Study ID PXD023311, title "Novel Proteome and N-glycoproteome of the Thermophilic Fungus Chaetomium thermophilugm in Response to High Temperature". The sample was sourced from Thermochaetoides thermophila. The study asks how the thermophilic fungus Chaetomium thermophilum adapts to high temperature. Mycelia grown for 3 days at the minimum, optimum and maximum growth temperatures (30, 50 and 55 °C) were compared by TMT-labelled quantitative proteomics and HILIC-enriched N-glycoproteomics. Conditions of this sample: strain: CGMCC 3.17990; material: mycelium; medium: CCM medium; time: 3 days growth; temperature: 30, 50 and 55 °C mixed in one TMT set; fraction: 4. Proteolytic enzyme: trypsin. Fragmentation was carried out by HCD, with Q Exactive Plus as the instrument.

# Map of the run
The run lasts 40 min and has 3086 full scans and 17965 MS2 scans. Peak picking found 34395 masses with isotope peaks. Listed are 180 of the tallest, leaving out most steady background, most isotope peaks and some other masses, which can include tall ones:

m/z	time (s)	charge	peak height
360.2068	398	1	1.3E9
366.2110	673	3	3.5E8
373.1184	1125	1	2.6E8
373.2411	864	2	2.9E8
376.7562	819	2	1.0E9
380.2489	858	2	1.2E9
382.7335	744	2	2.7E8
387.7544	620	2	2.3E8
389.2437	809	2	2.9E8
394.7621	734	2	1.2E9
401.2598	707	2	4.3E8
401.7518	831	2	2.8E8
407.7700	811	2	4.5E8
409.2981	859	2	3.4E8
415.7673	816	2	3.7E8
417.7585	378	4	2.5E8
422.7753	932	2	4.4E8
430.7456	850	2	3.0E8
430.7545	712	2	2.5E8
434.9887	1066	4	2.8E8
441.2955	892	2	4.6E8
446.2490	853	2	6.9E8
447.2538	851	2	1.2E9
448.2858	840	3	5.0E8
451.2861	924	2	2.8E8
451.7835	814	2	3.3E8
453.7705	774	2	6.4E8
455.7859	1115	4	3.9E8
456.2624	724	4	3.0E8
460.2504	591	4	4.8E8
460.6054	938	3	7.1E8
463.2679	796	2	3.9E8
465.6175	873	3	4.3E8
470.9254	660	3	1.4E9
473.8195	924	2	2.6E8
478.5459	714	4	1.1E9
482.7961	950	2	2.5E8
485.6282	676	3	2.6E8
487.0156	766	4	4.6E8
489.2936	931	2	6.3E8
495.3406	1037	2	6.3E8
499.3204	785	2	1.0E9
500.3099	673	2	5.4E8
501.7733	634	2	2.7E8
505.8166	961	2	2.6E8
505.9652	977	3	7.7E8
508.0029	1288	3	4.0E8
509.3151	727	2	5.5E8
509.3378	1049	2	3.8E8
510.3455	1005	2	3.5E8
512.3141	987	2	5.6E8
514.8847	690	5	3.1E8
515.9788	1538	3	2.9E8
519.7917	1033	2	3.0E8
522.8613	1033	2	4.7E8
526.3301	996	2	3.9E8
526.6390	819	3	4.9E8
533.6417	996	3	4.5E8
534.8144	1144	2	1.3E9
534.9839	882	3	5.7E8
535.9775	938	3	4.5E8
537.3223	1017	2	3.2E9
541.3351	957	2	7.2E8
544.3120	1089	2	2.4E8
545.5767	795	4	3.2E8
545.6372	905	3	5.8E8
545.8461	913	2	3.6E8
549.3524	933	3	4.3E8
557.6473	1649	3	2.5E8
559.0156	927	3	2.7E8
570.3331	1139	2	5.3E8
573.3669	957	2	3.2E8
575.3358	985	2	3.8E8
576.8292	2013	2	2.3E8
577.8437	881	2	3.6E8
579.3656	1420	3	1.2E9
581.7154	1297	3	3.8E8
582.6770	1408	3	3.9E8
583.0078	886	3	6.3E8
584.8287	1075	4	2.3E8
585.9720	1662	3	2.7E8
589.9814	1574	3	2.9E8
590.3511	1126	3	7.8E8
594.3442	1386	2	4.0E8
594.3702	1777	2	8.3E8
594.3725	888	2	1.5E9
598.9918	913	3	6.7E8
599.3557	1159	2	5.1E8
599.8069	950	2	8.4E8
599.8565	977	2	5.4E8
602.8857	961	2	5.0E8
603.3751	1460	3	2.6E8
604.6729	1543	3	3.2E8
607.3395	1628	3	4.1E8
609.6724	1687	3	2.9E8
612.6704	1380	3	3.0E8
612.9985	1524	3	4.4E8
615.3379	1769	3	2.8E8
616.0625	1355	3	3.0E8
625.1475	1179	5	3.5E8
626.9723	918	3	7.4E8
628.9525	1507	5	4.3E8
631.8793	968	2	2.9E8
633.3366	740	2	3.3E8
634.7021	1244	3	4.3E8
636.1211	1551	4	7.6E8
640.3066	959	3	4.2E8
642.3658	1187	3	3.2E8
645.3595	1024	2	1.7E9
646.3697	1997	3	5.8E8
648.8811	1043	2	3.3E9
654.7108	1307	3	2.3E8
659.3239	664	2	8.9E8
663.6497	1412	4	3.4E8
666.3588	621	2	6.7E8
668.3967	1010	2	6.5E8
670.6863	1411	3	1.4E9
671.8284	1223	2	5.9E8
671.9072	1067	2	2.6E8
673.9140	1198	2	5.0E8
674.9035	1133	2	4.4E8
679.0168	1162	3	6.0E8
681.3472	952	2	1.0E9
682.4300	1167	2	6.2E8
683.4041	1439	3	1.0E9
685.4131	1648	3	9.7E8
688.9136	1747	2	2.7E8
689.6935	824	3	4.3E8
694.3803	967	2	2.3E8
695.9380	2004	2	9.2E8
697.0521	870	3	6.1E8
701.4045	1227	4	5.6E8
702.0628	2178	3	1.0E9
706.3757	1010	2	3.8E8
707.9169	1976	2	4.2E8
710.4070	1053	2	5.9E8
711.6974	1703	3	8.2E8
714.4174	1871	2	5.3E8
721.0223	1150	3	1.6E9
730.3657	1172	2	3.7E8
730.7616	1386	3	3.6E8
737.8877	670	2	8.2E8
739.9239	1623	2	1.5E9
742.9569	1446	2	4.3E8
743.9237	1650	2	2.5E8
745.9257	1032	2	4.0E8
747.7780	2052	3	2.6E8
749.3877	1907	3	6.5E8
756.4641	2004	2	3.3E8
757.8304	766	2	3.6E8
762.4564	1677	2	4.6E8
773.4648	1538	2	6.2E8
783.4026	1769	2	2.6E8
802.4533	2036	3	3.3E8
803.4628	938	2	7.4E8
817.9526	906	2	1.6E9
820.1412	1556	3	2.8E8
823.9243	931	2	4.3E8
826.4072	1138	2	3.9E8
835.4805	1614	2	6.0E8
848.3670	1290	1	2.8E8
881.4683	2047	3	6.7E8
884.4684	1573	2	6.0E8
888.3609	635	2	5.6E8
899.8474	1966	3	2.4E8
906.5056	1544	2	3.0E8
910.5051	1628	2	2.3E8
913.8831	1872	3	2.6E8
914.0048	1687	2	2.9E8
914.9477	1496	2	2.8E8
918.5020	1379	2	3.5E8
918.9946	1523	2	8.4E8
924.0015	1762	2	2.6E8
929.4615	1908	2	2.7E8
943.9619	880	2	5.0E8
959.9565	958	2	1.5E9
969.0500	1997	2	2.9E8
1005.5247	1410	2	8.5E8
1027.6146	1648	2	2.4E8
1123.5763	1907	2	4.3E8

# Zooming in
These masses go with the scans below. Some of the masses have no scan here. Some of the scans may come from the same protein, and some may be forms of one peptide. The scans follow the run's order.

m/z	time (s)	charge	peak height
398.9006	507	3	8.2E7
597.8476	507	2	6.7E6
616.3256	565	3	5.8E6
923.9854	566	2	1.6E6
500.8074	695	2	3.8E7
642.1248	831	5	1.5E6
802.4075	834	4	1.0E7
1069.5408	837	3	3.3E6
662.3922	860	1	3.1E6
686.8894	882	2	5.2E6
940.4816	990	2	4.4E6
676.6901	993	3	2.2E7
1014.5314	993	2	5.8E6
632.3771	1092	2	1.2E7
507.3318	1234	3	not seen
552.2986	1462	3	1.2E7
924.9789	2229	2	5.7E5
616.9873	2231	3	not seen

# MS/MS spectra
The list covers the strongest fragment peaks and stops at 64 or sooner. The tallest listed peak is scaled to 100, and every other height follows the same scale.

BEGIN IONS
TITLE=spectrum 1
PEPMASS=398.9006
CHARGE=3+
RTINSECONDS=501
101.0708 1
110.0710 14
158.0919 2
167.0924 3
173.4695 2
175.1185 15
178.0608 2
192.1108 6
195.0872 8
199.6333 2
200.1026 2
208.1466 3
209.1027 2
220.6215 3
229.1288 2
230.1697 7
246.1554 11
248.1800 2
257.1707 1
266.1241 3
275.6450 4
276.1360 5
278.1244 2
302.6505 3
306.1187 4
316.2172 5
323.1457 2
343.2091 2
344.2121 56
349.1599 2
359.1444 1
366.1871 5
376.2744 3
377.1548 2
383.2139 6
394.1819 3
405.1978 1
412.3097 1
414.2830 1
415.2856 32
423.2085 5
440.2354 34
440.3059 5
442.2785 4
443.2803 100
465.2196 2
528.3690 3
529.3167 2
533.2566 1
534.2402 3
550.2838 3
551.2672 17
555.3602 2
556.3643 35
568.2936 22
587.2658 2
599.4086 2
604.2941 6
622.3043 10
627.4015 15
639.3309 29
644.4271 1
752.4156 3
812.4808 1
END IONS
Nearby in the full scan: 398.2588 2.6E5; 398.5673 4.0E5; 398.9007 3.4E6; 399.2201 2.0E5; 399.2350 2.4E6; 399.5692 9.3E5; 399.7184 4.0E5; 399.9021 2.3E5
Matches:
  [+229.1629]-NVLAQGHAR (confidence 0.99)
From: FAD-binding PCMH-type domain-containing protein (CTHT_0000580, G0RYU2, Chaetomium thermophilum)
Ions assigned: b2 (443.28) | b1 (344.21) | b3 (556.36) | y4 (440.24) | a2 (415.29) | y6 (639.33) | y5 (568.29) | y5-NH3 (551.27) | b4 (627.40) | y1 (175.12) | imm(H) (110.07) | y2 (246.16) | y6-NH3 (622.30) | internal-GH (195.09) | cleaved tag (230.17) | y3 (383.21) | y3^2 (192.11) | y3-NH3 (366.19) | y5-NH3^2 (276.14) | y4-NH3 (423.21) | a1 (316.22) | internal-AQGH (394.18) | y4^2 (220.62) | internal-GHA (266.12) | a3 (528.37) | internal-GH-CO (167.09) | y7 (752.42) | internal-HA (209.10) | a4 (599.41) | y1-NH3 (158.09) | internal-QGH (323.15) | y2-NH3 (229.13) | internal-AQ (200.10) | b6 (812.48) | imm(Q) (101.07)

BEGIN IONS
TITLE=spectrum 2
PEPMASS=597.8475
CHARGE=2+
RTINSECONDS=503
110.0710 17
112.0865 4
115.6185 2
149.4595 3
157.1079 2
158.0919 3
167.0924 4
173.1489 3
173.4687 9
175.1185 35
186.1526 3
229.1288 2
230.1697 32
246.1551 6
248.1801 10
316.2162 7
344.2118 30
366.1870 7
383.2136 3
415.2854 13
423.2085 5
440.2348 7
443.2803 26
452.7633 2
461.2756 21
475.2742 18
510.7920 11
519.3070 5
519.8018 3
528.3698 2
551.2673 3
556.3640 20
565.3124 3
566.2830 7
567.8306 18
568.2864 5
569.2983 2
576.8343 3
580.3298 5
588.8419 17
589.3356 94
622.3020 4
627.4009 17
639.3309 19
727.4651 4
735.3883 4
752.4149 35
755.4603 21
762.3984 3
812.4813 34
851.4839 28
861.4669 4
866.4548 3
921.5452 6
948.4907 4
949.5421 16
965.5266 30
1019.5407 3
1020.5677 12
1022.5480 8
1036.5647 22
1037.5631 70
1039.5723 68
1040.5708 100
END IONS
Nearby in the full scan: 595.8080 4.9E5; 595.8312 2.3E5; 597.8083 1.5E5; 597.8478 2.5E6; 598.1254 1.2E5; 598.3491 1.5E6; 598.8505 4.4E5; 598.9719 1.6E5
The same neutral mass as scan 1, in a different charge state and at about the same time. Recurring here: that scan's b4, b6, y1, y2, y3, y4, y6 and y7.
Matches:
  [+229.1629]-NVLAQGHAR (confidence 0.99)
From: FAD-binding PCMH-type domain-containing protein (CTHT_0000580, G0RYU2, Chaetomium thermophilum)
Ions assigned: precursor-NH3^2 (589.34) | y1 (175.12) | y7 (752.41) | b6 (812.48) | cleaved tag (230.17) | b1 (344.21) | y8 (851.48) | b2 (443.28) | b5 (755.46) | b3 (556.36) | y6 (639.33) | b7^2 (475.27) | b4 (627.40) | precursor-H2O^2 (588.84) | imm(H) (110.07) | b7 (949.54) | a2 (415.29) | b8 (1020.57) | b8^2 (510.79) | a1 (316.22) | y4 (440.23) | y3-NH3 (366.19) | a7 (921.55) | y2 (246.16) | y4-NH3 (423.21) | y6-NH3 (622.30) | a5 (727.47) | imm(R-NH3) (112.09) | y7-NH3 (735.39) | y3 (383.21) | y5-NH3 (551.27) | y1-NH3 (158.09) | y2-NH3 (229.13) | a3 (528.37) | y1-H2O (157.11)

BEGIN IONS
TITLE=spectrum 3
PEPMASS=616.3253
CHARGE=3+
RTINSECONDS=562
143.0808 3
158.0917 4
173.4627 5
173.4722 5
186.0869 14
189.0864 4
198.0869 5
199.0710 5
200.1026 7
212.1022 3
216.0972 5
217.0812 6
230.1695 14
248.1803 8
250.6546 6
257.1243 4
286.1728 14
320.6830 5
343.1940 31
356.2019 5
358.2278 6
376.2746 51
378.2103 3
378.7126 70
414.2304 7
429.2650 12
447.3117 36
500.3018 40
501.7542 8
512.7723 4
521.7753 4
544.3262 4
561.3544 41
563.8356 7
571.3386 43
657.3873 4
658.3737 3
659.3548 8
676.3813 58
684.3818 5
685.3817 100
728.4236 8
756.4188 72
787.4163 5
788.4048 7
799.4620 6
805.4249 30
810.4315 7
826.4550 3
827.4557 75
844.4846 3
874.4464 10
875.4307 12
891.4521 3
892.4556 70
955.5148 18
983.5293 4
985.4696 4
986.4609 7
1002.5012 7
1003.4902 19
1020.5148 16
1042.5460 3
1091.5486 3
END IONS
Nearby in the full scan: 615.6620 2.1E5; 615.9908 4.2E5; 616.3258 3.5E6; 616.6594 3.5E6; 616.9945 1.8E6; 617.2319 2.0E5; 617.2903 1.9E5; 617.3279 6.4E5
Matches:
  [+229.1629]-QAAANAAQSEDNAK[+229.1629] (confidence 0.99)
From: Probable aspartate--tRNA ligase, cytoplasmic (CTHT_0014660, G0S1S7, Chaetomium thermophilum)
Ions assigned: b5 (685.38) | b7 (827.46) | b6 (756.42) | y6 (892.46) | y4 (676.38) | y1 (376.27) | b4 (571.34) | y3 (561.35) | b3 (500.30) | y2 (447.31) | y5 (805.42) | y7-NH3 (1003.49) | b8 (955.51) | y7 (1020.51) | internal-AN (186.09) | cleaved tag (230.17) | b2 (429.27) | y6-NH3 (875.43) | y6-H2O (874.45) | y4-NH3 (659.35) | a6 (728.42) | y7-H2O^2 (501.75) | y7-H2O (1002.50) | y5-NH3 (788.40) | internal-AQ (200.10) | b7-NH3 (810.43) | b1 (358.23) | internal-SE (217.08) | a7 (799.46) | y5-H2O (787.42) | internal-SE-H2O (199.07) | internal-QS-H2O (198.09) | internal-QS (216.10) | internal-AAN (257.12) | y3-NH3 (544.33) | internal-SE-CO (189.09) | a5 (657.39) | internal-AN-CO (158.09) | b9 (1042.55) | internal-AA (143.08) | y4-H2O (658.37) | y8 (1091.55)

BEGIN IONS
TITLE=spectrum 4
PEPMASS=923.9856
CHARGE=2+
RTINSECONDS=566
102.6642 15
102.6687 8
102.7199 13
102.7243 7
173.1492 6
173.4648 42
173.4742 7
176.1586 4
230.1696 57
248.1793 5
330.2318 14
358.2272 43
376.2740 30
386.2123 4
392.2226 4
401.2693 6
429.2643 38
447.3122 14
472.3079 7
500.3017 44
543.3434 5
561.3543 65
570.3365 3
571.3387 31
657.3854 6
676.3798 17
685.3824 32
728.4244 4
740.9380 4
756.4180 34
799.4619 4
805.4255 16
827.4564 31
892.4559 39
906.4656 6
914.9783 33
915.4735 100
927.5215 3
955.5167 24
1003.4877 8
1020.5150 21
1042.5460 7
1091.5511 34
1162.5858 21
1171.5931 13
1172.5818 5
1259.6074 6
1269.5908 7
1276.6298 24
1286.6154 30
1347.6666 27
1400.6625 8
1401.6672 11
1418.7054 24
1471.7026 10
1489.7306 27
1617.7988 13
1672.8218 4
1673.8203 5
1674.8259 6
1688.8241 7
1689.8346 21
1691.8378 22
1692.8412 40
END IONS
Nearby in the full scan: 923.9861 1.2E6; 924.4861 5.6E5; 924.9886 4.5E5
Same neutral mass as scan 3, in a different charge state and at about the same time. The peaks in common include that scan's y1, y2, y3, y4, y5, y6, y7 and y8.
Matches:
  [+229.1629]-QAAANAAQSEDNAK[+229.1629] (confidence 0.99)
From: Probable aspartate--tRNA ligase, cytoplasmic (CTHT_0014660, G0S1S7, Chaetomium thermophilum)
Ions assigned: precursor-NH3^2 (915.47) | y3 (561.35) | cleaved tag (230.17) | b3 (500.30) | b1 (358.23) | y6 (892.46) | b2 (429.26) | b6 (756.42) | y8 (1091.55) | precursor-H2O^2 (914.98) | b5 (685.38) | b4 (571.34) | b7 (827.46) | b11 (1286.62) | y1 (376.27) | y13 (1489.73) | y11 (1347.67) | y10 (1276.63) | b8 (955.52) | y12 (1418.71) | y9 (1162.59) | y7 (1020.52) | y4 (676.38) | y5 (805.43) | y2 (447.31) | a1 (330.23) | b10 (1171.59) | y12-NH3 (1401.67) | b13 (1471.70) | y7-NH3 (1003.49) | b12 (1400.66) | b11-NH3 (1269.59) | a3 (472.31) | b9 (1042.55) | y10-NH3 (1259.61) | a2 (401.27) | a5 (657.39) | y3-H2O (543.34) | a7 (799.46) | a6 (728.42) | a8 (927.52)

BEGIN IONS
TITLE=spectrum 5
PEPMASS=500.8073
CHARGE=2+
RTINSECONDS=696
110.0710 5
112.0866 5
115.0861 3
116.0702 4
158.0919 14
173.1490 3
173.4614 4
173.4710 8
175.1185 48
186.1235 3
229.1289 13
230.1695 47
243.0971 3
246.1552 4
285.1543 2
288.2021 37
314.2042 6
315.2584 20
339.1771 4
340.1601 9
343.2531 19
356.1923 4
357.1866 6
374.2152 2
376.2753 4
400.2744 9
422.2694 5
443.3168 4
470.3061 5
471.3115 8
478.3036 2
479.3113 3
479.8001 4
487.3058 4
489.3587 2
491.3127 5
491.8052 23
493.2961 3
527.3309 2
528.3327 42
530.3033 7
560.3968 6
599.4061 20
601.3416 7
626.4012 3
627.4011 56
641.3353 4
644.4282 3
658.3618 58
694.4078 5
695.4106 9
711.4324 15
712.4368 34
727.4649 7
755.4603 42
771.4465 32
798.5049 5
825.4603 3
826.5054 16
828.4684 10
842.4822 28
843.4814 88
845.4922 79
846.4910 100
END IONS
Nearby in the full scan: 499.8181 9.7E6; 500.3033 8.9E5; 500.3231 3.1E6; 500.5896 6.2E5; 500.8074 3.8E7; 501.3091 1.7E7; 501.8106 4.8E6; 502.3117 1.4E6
Matches:
  [+229.1629]-LGAGVQAR (confidence 0.99)
From: FAD-binding PCMH-type domain-containing protein (CTHT_0000580, G0RYU2, Chaetomium thermophilum)
Ions assigned: y7 (658.36) | b5 (627.40) | y1 (175.12) | cleaved tag (230.17) | b6 (755.46) | b4 (528.33) | precursor-H2O^2 (491.81) | a5 (599.41) | a1 (315.26) | b1 (343.25) | y1-NH3 (158.09) | y2-NH3 (229.13) | b2 (400.27) | b3 (471.31) | a6 (727.46) | y6 (601.34) | y5 (530.30) | y3-NH3 (357.19) | imm(R-NH3) (112.09) | y2 (246.16) | a3 (443.32) | y7-NH3 (641.34) | internal-AGVQ (356.19) | internal-GVQ (285.15) | y3 (374.22)

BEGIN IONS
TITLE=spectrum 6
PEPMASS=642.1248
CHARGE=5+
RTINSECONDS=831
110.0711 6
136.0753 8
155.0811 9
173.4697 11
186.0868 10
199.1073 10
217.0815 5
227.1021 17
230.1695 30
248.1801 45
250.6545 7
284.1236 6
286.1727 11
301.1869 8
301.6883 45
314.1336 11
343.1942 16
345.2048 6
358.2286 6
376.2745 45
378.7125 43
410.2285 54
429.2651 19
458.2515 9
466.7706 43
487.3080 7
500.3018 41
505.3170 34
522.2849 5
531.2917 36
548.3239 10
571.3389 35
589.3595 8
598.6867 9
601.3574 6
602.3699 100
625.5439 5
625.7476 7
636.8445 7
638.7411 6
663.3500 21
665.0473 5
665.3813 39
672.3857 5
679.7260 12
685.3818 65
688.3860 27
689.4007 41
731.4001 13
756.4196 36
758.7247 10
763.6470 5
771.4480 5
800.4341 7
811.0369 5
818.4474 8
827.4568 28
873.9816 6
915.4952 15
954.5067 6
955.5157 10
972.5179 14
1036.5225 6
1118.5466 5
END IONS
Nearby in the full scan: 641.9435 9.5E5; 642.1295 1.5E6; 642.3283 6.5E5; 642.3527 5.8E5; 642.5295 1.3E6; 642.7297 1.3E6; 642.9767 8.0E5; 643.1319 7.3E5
Against scan 4, this peptide measures about 1359.63 Da heavier. Recurring here: scan 4's b2, b3, b4, b5, b6, b7, b8 and y1.
Matches:
  [+229.1629]-QAAANAAQSEDNAK[+229.1629]ENYGPESPEK[+229.1629] (confidence 0.99)
From: Probable aspartate--tRNA ligase, cytoplasmic (CTHT_0014660, G0S1S7, Chaetomium thermophilum)
Ions assigned: y3 (602.37) | b5 (685.38) | y1 (376.27) | y3^2 (301.69) | b3 (500.30) | y4 (689.40) | b6 (756.42) | b4 (571.34) | y2 (505.32) | cleaved tag (230.17) | b7 (827.46) | b2 (429.27) | internal-PE (227.10) | y6 (915.50) | y7 (972.52) | internal-PES (314.13) | internal-AN (186.09) | b8 (955.52) | internal-PE-CO (199.11) | internal-GP (155.08) | y6^2 (458.25) | imm(Y) (136.08) | y5 (818.45) | y5-H2O (800.43) | y2-H2O (487.31) | internal-GPE (284.12) | b1 (358.23) | y4^2 (345.20) | b16^2 (1036.52) | y7-H2O (954.51) | internal-SE (217.08) | y8-NH3 (1118.55) | internal-NAK[+229.1629]E (672.39)

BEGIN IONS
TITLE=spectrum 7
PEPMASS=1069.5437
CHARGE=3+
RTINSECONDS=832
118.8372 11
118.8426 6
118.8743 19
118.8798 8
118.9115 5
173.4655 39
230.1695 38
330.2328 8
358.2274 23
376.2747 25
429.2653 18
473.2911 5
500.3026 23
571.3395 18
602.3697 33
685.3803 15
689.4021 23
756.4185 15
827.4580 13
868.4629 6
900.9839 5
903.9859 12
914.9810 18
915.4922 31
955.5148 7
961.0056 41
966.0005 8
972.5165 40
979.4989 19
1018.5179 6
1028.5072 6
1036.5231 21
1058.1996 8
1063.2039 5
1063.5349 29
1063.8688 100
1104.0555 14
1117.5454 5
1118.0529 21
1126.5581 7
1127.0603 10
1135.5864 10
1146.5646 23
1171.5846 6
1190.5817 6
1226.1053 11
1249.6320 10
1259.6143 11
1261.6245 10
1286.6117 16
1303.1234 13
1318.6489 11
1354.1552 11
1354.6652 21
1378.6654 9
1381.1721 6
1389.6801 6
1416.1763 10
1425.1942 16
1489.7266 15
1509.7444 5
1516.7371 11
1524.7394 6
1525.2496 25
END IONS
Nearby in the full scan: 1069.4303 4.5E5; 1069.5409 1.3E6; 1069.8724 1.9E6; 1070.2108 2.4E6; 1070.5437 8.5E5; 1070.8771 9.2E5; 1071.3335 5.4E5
Same neutral mass as scan 6, at another charge and at about the same time. The peaks in common include that scan's b7, b8, b16^2, y1, y3, y4, y6 and y7.
Matches:
  [+229.1629]-QAAANAAQSEDNAK[+229.1629]ENYGPESPEK[+229.1629] (confidence 0.99)
From: Probable aspartate--tRNA ligase, cytoplasmic (CTHT_0014660, G0S1S7, Chaetomium thermophilum)
Ions assigned: precursor-NH3^3 (1063.87) | y13^2 (961.01) | y7 (972.52) | cleaved tag (230.17) | y3 (602.37) | y6 (915.49) | precursor-H2O^3 (1063.53) | y1 (376.27) | y4 (689.40) | b18^2 (1146.56) | b3 (500.30) | b1 (358.23) | b17^2 (1118.05) | b16^2 (1036.52) | y21^2 13C (1354.67) | b15^2 (979.50) | b14^2 (914.98) | b2 (429.27) | b4 (571.34) | b11 (1286.61) | y23^2 (1425.19) | b5 (685.38) | b6 (756.42) | b7 (827.46) | b21^2 (1303.12) | y12^2 (903.99) | y20^2 (1318.65) | y18^2 (1226.11) | y21^2 (1354.16) | b20^2 (1259.61) | y9 (1249.63) | y16^2 13C (1127.06) | y8 (1135.59) | y19^2 (1261.62) | b23^2 (1416.18) | y10 (1378.67) | a1 (330.23) | b8 (955.51) | y16^2 (1126.56) | y17^2 (1190.58) | y11^2 (868.46) | y22-NH3^2 (1381.17) | y14^2 (1018.52) | b10 (1171.58) | y22^2 (1389.68) | y16-H2O^2 (1117.55)

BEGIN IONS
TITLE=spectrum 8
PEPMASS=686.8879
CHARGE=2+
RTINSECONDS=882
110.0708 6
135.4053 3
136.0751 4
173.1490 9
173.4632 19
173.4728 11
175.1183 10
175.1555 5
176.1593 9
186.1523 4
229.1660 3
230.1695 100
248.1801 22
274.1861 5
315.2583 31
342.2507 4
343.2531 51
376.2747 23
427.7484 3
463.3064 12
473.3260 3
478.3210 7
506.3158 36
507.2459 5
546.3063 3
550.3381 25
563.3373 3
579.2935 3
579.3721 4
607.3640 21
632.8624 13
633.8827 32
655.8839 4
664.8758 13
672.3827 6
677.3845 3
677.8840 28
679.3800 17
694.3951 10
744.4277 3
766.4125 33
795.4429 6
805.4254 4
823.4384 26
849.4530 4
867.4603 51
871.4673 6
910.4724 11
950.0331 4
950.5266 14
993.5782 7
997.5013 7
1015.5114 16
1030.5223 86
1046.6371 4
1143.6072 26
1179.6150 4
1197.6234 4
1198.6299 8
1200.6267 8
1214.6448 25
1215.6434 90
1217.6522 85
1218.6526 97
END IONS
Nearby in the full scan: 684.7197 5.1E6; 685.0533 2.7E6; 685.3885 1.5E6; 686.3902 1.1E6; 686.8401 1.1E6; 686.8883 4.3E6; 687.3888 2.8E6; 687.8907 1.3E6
Matches:
  [+229.1629]-LYTSESSK[+229.1629] (confidence 0.99)
From: Glycogen debranching enzyme (CTHT_0056040, G0SC60, Chaetomium thermophilum)
Ions assigned: cleaved tag (230.17) | y7 (1030.52) | y6 (867.46) | b1 (343.25) | b2 (506.32) | y5 (766.41) | a1 (315.26) | precursor-H2O^2 (677.88) | b5 (823.44) | y3 (550.34) | y1 (376.27) | b3 (607.36) | y4 (679.38) | y2 (463.31) | b6 (910.47) | b4 (694.40) | b7 (997.50) | a2 (478.32) | a5 (795.44) | y6-H2O (849.45) | imm(Y) (136.08) | b5-H2O (805.43) | a3 (579.37)

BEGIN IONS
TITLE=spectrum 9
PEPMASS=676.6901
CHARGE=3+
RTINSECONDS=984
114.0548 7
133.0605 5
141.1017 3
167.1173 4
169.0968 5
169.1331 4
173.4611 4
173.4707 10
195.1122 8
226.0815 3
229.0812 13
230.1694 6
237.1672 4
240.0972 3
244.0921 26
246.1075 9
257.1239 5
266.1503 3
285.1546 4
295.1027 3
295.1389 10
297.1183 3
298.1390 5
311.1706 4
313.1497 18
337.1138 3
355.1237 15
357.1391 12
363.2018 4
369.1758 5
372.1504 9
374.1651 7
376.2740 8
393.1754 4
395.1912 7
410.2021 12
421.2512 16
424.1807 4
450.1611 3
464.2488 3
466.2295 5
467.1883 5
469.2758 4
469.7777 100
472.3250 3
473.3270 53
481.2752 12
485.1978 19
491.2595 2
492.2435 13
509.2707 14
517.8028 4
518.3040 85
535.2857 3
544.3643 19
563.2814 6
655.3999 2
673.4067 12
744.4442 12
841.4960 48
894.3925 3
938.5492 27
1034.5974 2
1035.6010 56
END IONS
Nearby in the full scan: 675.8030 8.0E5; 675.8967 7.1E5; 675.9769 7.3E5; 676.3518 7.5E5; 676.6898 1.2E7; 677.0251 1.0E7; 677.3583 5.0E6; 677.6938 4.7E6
Matches:
  [+42.0106]-ADQQPTNPVPPPAEAPK[+229.1629] (confidence 0.99)
From: Probable aspartate--tRNA ligase, cytoplasmic (CTHT_0014660, G0S1S7, Chaetomium thermophilum)
Ions assigned: y7^2 (469.78) | y8^2 (518.30) | y8 (1035.60) | y2 (473.33) | y6 (841.50) | y7 (938.55) | internal-DQ (244.09) | y3 (544.36) | b4 (485.20) | internal-PTN (313.15) | y6^2 (421.25) | internal-PTNPV (509.27) | internal-PPPAE (492.24) | b2 (229.08) | b3 (357.14) | internal-PTNP (410.20) | y4 (673.41) | y5 (744.44) | internal-PTN-H2O (295.14) | internal-DQQ (372.15) | y1 (376.27) | internal-PP (195.11) | internal-PPAE (395.19) | b1 (114.05) | internal-PPPAEA (563.28) | cleaved tag (230.17) | internal-PAE (298.14) | internal-QQ (257.12) | internal-PA (169.10) | b4-H2O (467.19) | internal-PPAEA (466.23) | internal-PAEA (369.18) | internal-PP-CO (167.12) | internal-PPPA (363.20) | y2^2 (237.17) | internal-NPV (311.17) | internal-PPA (266.15) | internal-PA-CO (141.10) | b8 (894.39) | y4-H2O (655.40)

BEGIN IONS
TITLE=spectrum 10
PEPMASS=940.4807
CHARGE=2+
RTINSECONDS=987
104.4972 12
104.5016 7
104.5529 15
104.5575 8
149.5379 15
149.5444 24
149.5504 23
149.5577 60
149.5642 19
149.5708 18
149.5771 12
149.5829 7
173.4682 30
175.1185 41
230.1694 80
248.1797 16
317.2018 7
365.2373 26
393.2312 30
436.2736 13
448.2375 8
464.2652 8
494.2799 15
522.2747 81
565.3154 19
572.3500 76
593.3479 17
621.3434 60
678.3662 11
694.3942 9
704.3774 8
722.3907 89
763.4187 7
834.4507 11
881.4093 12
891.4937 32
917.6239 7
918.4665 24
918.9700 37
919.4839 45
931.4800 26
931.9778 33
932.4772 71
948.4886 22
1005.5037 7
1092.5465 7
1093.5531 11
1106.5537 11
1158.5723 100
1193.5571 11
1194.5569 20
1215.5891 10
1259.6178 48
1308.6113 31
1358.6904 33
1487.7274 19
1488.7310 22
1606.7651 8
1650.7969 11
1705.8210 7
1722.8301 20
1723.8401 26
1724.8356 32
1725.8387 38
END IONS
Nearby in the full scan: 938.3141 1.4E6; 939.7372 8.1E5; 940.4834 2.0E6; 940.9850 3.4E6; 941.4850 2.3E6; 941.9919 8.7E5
Matches:
  [+229.1629]-YEVTPEGTSDQVAVR (confidence 0.99)
From: Glycogen debranching enzyme (CTHT_0056040, G0SC60, Chaetomium thermophilum)
Ions assigned: y11 (1158.57) | b4 (722.39) | b2 (522.27) | cleaved tag (230.17) | y5 (572.35) | y9 (932.48) | b3 (621.34) | y12 (1259.62) | y1 (175.12) | y13 (1358.69) | precursor-H2O^2 13C (931.98) | b10 (1308.61) | b1 (393.23) | a1 (365.24) | precursor-H2O^2 (931.48) | b6 (948.49) | y14 13C (1488.73) | y14 (1487.73) | a3 (593.35) | a2 (494.28) | b8 (1106.55) | a4 (694.39) | b13 (1606.77) | b4-H2O (704.38) | b7 (1005.50)

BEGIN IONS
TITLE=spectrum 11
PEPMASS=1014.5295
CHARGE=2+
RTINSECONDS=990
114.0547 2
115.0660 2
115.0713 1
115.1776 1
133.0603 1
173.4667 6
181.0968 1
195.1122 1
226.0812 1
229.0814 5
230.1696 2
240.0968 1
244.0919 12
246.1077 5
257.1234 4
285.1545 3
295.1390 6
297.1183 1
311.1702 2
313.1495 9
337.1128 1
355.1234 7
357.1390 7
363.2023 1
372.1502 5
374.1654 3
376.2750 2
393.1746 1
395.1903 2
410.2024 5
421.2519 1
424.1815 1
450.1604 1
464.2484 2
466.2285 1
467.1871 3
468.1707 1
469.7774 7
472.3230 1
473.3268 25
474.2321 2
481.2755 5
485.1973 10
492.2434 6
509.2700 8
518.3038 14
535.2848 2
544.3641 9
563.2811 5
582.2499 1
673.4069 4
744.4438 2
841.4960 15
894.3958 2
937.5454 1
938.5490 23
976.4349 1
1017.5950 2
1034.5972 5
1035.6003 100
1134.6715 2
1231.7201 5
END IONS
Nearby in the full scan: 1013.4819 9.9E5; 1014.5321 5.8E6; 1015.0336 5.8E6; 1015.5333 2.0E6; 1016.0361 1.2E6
The same neutral mass as scan 9, in a different charge state and at about the same time. The peaks in common include that scan's y2, y3, y4, y5, y6, y7, y8 and y8^2.
Matches:
  [+42.0106]-ADQQPTNPVPPPAEAPK[+229.1629] (confidence 0.99)
From: Probable aspartate--tRNA ligase, cytoplasmic (CTHT_0014660, G0S1S7, Chaetomium thermophilum)
Ions assigned: y8 (1035.60) | y2 (473.33) | y7 (938.55) | y6 (841.50) | y8^2 (518.30) | internal-DQ (244.09) | b4 (485.20) | internal-PTN (313.15) | y3 (544.36) | internal-PTNPV (509.27) | b3 (357.14) | internal-PPPAE (492.24) | internal-PTN-H2O (295.14) | internal-PTNP (410.20) | y10 (1231.72) | internal-DQQ (372.15) | b2 (229.08) | internal-PPPAEA (563.28) | y4 (673.41) | internal-QQ (257.12) | b4-H2O (467.19) | b8 (894.40) | b1 (114.05) | cleaved tag (230.17) | y5 (744.44) | internal-NPV (311.17) | y8-H2O (1017.60) | internal-PPAE (395.19) | y9 (1134.67) | y1 (376.28) | internal-PP (195.11) | internal-PPAEA (466.23) | internal-PPPA (363.20) | b5 (582.25) | b4-NH3 (468.17) | b9-NH3 (976.43)

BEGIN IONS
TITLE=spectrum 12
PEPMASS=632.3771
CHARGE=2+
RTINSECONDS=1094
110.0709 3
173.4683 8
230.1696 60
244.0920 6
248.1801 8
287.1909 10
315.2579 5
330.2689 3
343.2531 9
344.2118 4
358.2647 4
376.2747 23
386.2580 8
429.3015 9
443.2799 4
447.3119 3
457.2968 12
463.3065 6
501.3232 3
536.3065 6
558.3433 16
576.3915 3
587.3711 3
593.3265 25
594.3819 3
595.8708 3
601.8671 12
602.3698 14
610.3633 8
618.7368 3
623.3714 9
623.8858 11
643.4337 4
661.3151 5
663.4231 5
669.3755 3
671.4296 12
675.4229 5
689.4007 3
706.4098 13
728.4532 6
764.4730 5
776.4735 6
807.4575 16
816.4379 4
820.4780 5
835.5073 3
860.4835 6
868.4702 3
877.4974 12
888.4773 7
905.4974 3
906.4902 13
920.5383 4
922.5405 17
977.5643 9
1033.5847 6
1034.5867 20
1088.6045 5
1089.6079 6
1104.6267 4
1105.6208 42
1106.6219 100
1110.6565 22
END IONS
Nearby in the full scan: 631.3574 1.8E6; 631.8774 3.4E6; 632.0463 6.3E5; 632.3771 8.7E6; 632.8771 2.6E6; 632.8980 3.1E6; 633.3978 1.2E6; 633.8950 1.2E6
Matches:
  [+229.1629]-GGLTLGC[+57.0215]K[+229.1629] (confidence 0.99)
From: FAD-binding PCMH-type domain-containing protein (CTHT_0000580, G0RYU2, Chaetomium thermophilum)
Ions assigned: cleaved tag (230.17) | y3 (593.33) | y1 (376.27) | b4 (558.34) | y5 (807.46) | y4 (706.41) | b5 (671.43) | b3 (457.30) | b1 (287.19) | precursor-H2O^2 (623.37) | a3 (429.30) | y7 (977.56) | b7 (888.48) | a7 (860.48) | b6 (728.45) | y2 (536.31) | y1-H2O (358.26) | b2 (344.21) | y6 (920.54) | a5 (643.43)

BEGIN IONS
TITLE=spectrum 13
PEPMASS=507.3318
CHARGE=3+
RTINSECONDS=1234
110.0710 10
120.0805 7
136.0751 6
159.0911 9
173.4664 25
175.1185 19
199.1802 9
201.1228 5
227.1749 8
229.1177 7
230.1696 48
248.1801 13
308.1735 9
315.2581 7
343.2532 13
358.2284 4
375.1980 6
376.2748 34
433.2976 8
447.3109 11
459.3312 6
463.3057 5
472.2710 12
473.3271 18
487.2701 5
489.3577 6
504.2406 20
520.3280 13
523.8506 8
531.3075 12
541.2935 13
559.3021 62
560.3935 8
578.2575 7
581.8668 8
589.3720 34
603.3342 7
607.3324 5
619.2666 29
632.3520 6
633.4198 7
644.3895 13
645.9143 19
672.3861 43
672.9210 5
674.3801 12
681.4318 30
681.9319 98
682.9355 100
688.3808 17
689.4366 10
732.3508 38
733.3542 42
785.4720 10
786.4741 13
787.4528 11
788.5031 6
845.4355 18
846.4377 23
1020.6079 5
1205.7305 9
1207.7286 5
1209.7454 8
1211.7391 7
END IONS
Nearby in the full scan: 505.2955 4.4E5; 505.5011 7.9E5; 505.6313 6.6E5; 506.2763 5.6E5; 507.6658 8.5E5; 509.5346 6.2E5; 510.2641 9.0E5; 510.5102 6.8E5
Matches:
  [+229.1629]-IMEAIK[+229.1629]K[+229.1629] (confidence 0.90)
From: Glycogen debranching enzyme (CTHT_0056040, G0SC60, Chaetomium thermophilum)
Ions assigned: cleaved tag (230.17) | y1 (376.27) | y6^2 (589.37) | b1 (343.25) | b4 (674.38) | b5 (787.45) | y5^2 (523.85) | a1 (315.26) | b3 (603.33) | y4^2 (459.33)
Likely also present: [+229.1629]-GANSLILDEAER, 3+, precursor 506.28. Ions: y1 (175.12) | b2 (358.23) | y3 (375.20) | b3 (472.27) | y4 (504.24) | b4 (559.30) | y5 (619.27) | b5 (672.39) | y6 (732.35) | b6 (785.47) | y7 (845.44)

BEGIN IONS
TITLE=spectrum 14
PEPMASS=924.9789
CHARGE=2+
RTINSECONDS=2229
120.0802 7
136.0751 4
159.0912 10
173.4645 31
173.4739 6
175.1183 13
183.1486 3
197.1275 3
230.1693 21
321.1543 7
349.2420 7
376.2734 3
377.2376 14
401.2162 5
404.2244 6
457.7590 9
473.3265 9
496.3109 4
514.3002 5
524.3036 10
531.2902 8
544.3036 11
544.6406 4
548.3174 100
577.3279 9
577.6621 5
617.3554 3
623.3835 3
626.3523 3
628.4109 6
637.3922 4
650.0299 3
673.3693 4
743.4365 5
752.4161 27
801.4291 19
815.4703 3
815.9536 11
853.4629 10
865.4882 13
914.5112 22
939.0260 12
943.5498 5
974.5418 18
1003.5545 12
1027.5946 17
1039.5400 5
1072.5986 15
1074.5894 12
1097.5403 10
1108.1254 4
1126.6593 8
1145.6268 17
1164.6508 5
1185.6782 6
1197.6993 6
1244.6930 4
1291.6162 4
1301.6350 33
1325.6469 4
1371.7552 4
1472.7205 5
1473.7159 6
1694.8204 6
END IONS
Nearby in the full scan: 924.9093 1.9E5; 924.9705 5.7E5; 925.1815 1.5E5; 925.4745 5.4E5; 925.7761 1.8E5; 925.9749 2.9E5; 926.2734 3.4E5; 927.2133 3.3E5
Matches:
  [+229.1629]-FFLDTWFDPIYR (confidence 0.99)
From: Alpha-1,2-galactosyltransferase-like protein (CTHT_0007880, G0RZW6, Chaetomium thermophilum)
Ions assigned: y4 (548.32) | b8 (1301.64) | b4 (752.42) | cleaved tag (230.17) | b1 (377.24) | y1 (175.12) | y8 (1097.54) | b5 (853.46) | b2 (524.30) | imm(W) (159.09) | y4-NH3 (531.29) | a1 (349.24) | y2-NH3 (321.15) | imm(F) (120.08) | y11 13C (1473.72) | y11 (1472.72) | b6 (1039.54) | y10 (1325.65) | a2 (496.31) | b3 (637.39) | imm(Y) (136.08)

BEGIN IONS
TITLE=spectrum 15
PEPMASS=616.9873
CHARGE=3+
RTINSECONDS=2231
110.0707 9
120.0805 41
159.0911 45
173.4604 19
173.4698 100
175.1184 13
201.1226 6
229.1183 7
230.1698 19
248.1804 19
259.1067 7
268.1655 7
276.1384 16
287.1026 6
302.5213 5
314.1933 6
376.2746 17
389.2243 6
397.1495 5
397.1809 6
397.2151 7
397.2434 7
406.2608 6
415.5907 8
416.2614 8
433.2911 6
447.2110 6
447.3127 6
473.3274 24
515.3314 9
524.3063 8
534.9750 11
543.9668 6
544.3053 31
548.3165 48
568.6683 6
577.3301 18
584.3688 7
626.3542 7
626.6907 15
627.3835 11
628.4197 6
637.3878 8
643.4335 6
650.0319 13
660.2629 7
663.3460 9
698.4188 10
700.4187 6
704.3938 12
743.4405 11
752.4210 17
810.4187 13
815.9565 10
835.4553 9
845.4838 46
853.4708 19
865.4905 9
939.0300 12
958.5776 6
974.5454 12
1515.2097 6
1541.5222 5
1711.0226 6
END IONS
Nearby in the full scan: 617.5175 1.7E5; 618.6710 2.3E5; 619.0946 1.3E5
The same neutral mass as scan 14, at another charge and at about the same time. Recurring here: that scan's b2, b3, b4, b5, y1 and y4.
Matches:
  [+229.1629]-FFLDTWFDPIYR (confidence 0.99)
From: Alpha-1,2-galactosyltransferase-like protein (CTHT_0007880, G0RZW6, Chaetomium thermophilum)
Ions assigned: y4 (548.32) | imm(W) (159.09) | imm(F) (120.08) | b5 (853.47) | cleaved tag (230.17) | b4 (752.42) | y1 (175.12) | y6 (810.42) | b5-H2O (835.46) | y5 (663.35) | b3 (637.39) | b2 (524.31)

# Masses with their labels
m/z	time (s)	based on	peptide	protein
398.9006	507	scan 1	[+229.1629]-NVLAQGHAR	FAD-binding PCMH-type domain-containing protein (G0RYU2)
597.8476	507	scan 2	[+229.1629]-NVLAQGHAR	FAD-binding PCMH-type domain-containing protein (G0RYU2)
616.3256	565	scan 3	[+229.1629]-QAAANAAQSEDNAK[+229.1629]	Probable aspartate--tRNA ligase, cytoplasmic (G0S1S7)
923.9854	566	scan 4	[+229.1629]-QAAANAAQSEDNAK[+229.1629]	Probable aspartate--tRNA ligase, cytoplasmic (G0S1S7)
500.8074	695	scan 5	[+229.1629]-LGAGVQAR	FAD-binding PCMH-type domain-containing protein (G0RYU2)
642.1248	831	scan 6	[+229.1629]-QAAANAAQSEDNAK[+229.1629]ENYGPESPEK[+229.1629]	Probable aspartate--tRNA ligase, cytoplasmic (G0S1S7)
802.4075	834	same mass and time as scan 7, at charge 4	[+229.1629]-QAAANAAQSEDNAK[+229.1629]ENYGPESPEK[+229.1629]	Probable aspartate--tRNA ligase, cytoplasmic (G0S1S7)
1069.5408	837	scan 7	[+229.1629]-QAAANAAQSEDNAK[+229.1629]ENYGPESPEK[+229.1629]	Probable aspartate--tRNA ligase, cytoplasmic (G0S1S7)
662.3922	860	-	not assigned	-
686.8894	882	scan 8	[+229.1629]-LYTSESSK[+229.1629]	Glycogen debranching enzyme (G0SC60)
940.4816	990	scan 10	[+229.1629]-YEVTPEGTSDQVAVR	Glycogen debranching enzyme (G0SC60)
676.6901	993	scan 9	[+42.0106]-ADQQPTNPVPPPAEAPK[+229.1629]	Probable aspartate--tRNA ligase, cytoplasmic (G0S1S7)
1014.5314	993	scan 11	[+42.0106]-ADQQPTNPVPPPAEAPK[+229.1629]	Probable aspartate--tRNA ligase, cytoplasmic (G0S1S7)
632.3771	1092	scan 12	[+229.1629]-GGLTLGC[+57.0215]K[+229.1629]	FAD-binding PCMH-type domain-containing protein (G0RYU2)
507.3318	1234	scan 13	[+229.1629]-IMEAIK[+229.1629]K[+229.1629]	Glycogen debranching enzyme (G0SC60)
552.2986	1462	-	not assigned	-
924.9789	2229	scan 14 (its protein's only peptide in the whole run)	[+229.1629]-FFLDTWFDPIYR	Alpha-1,2-galactosyltransferase-like protein (G0RZW6) (rests on one peptide)
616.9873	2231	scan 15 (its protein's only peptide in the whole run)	[+229.1629]-FFLDTWFDPIYR	Alpha-1,2-galactosyltransferase-like protein (G0RZW6) (rests on one peptide)

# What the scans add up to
- Scans 1, 2, 5 and 12: 3 peptides of FAD-binding PCMH-type domain-containing protein (CTHT_0000580, G0RYU2, Chaetomium thermophilum). These scans cover residues 54-61 and 235-251 of its 1087 residues.
- Scans 3, 4, 6, 7, 9 and 11: 3 peptides of Probable aspartate--tRNA ligase, cytoplasmic (CTHT_0014660, G0S1S7, Chaetomium thermophilum). These scans cover residues 2-18 and 78-101 of its 598 residues.
- Scans 8, 10 and 13: 3 peptides of Glycogen debranching enzyme (CTHT_0056040, G0SC60, Chaetomium thermophilum). These scans cover residues 295-301, 395-409 and 730-737 of its 1567 residues.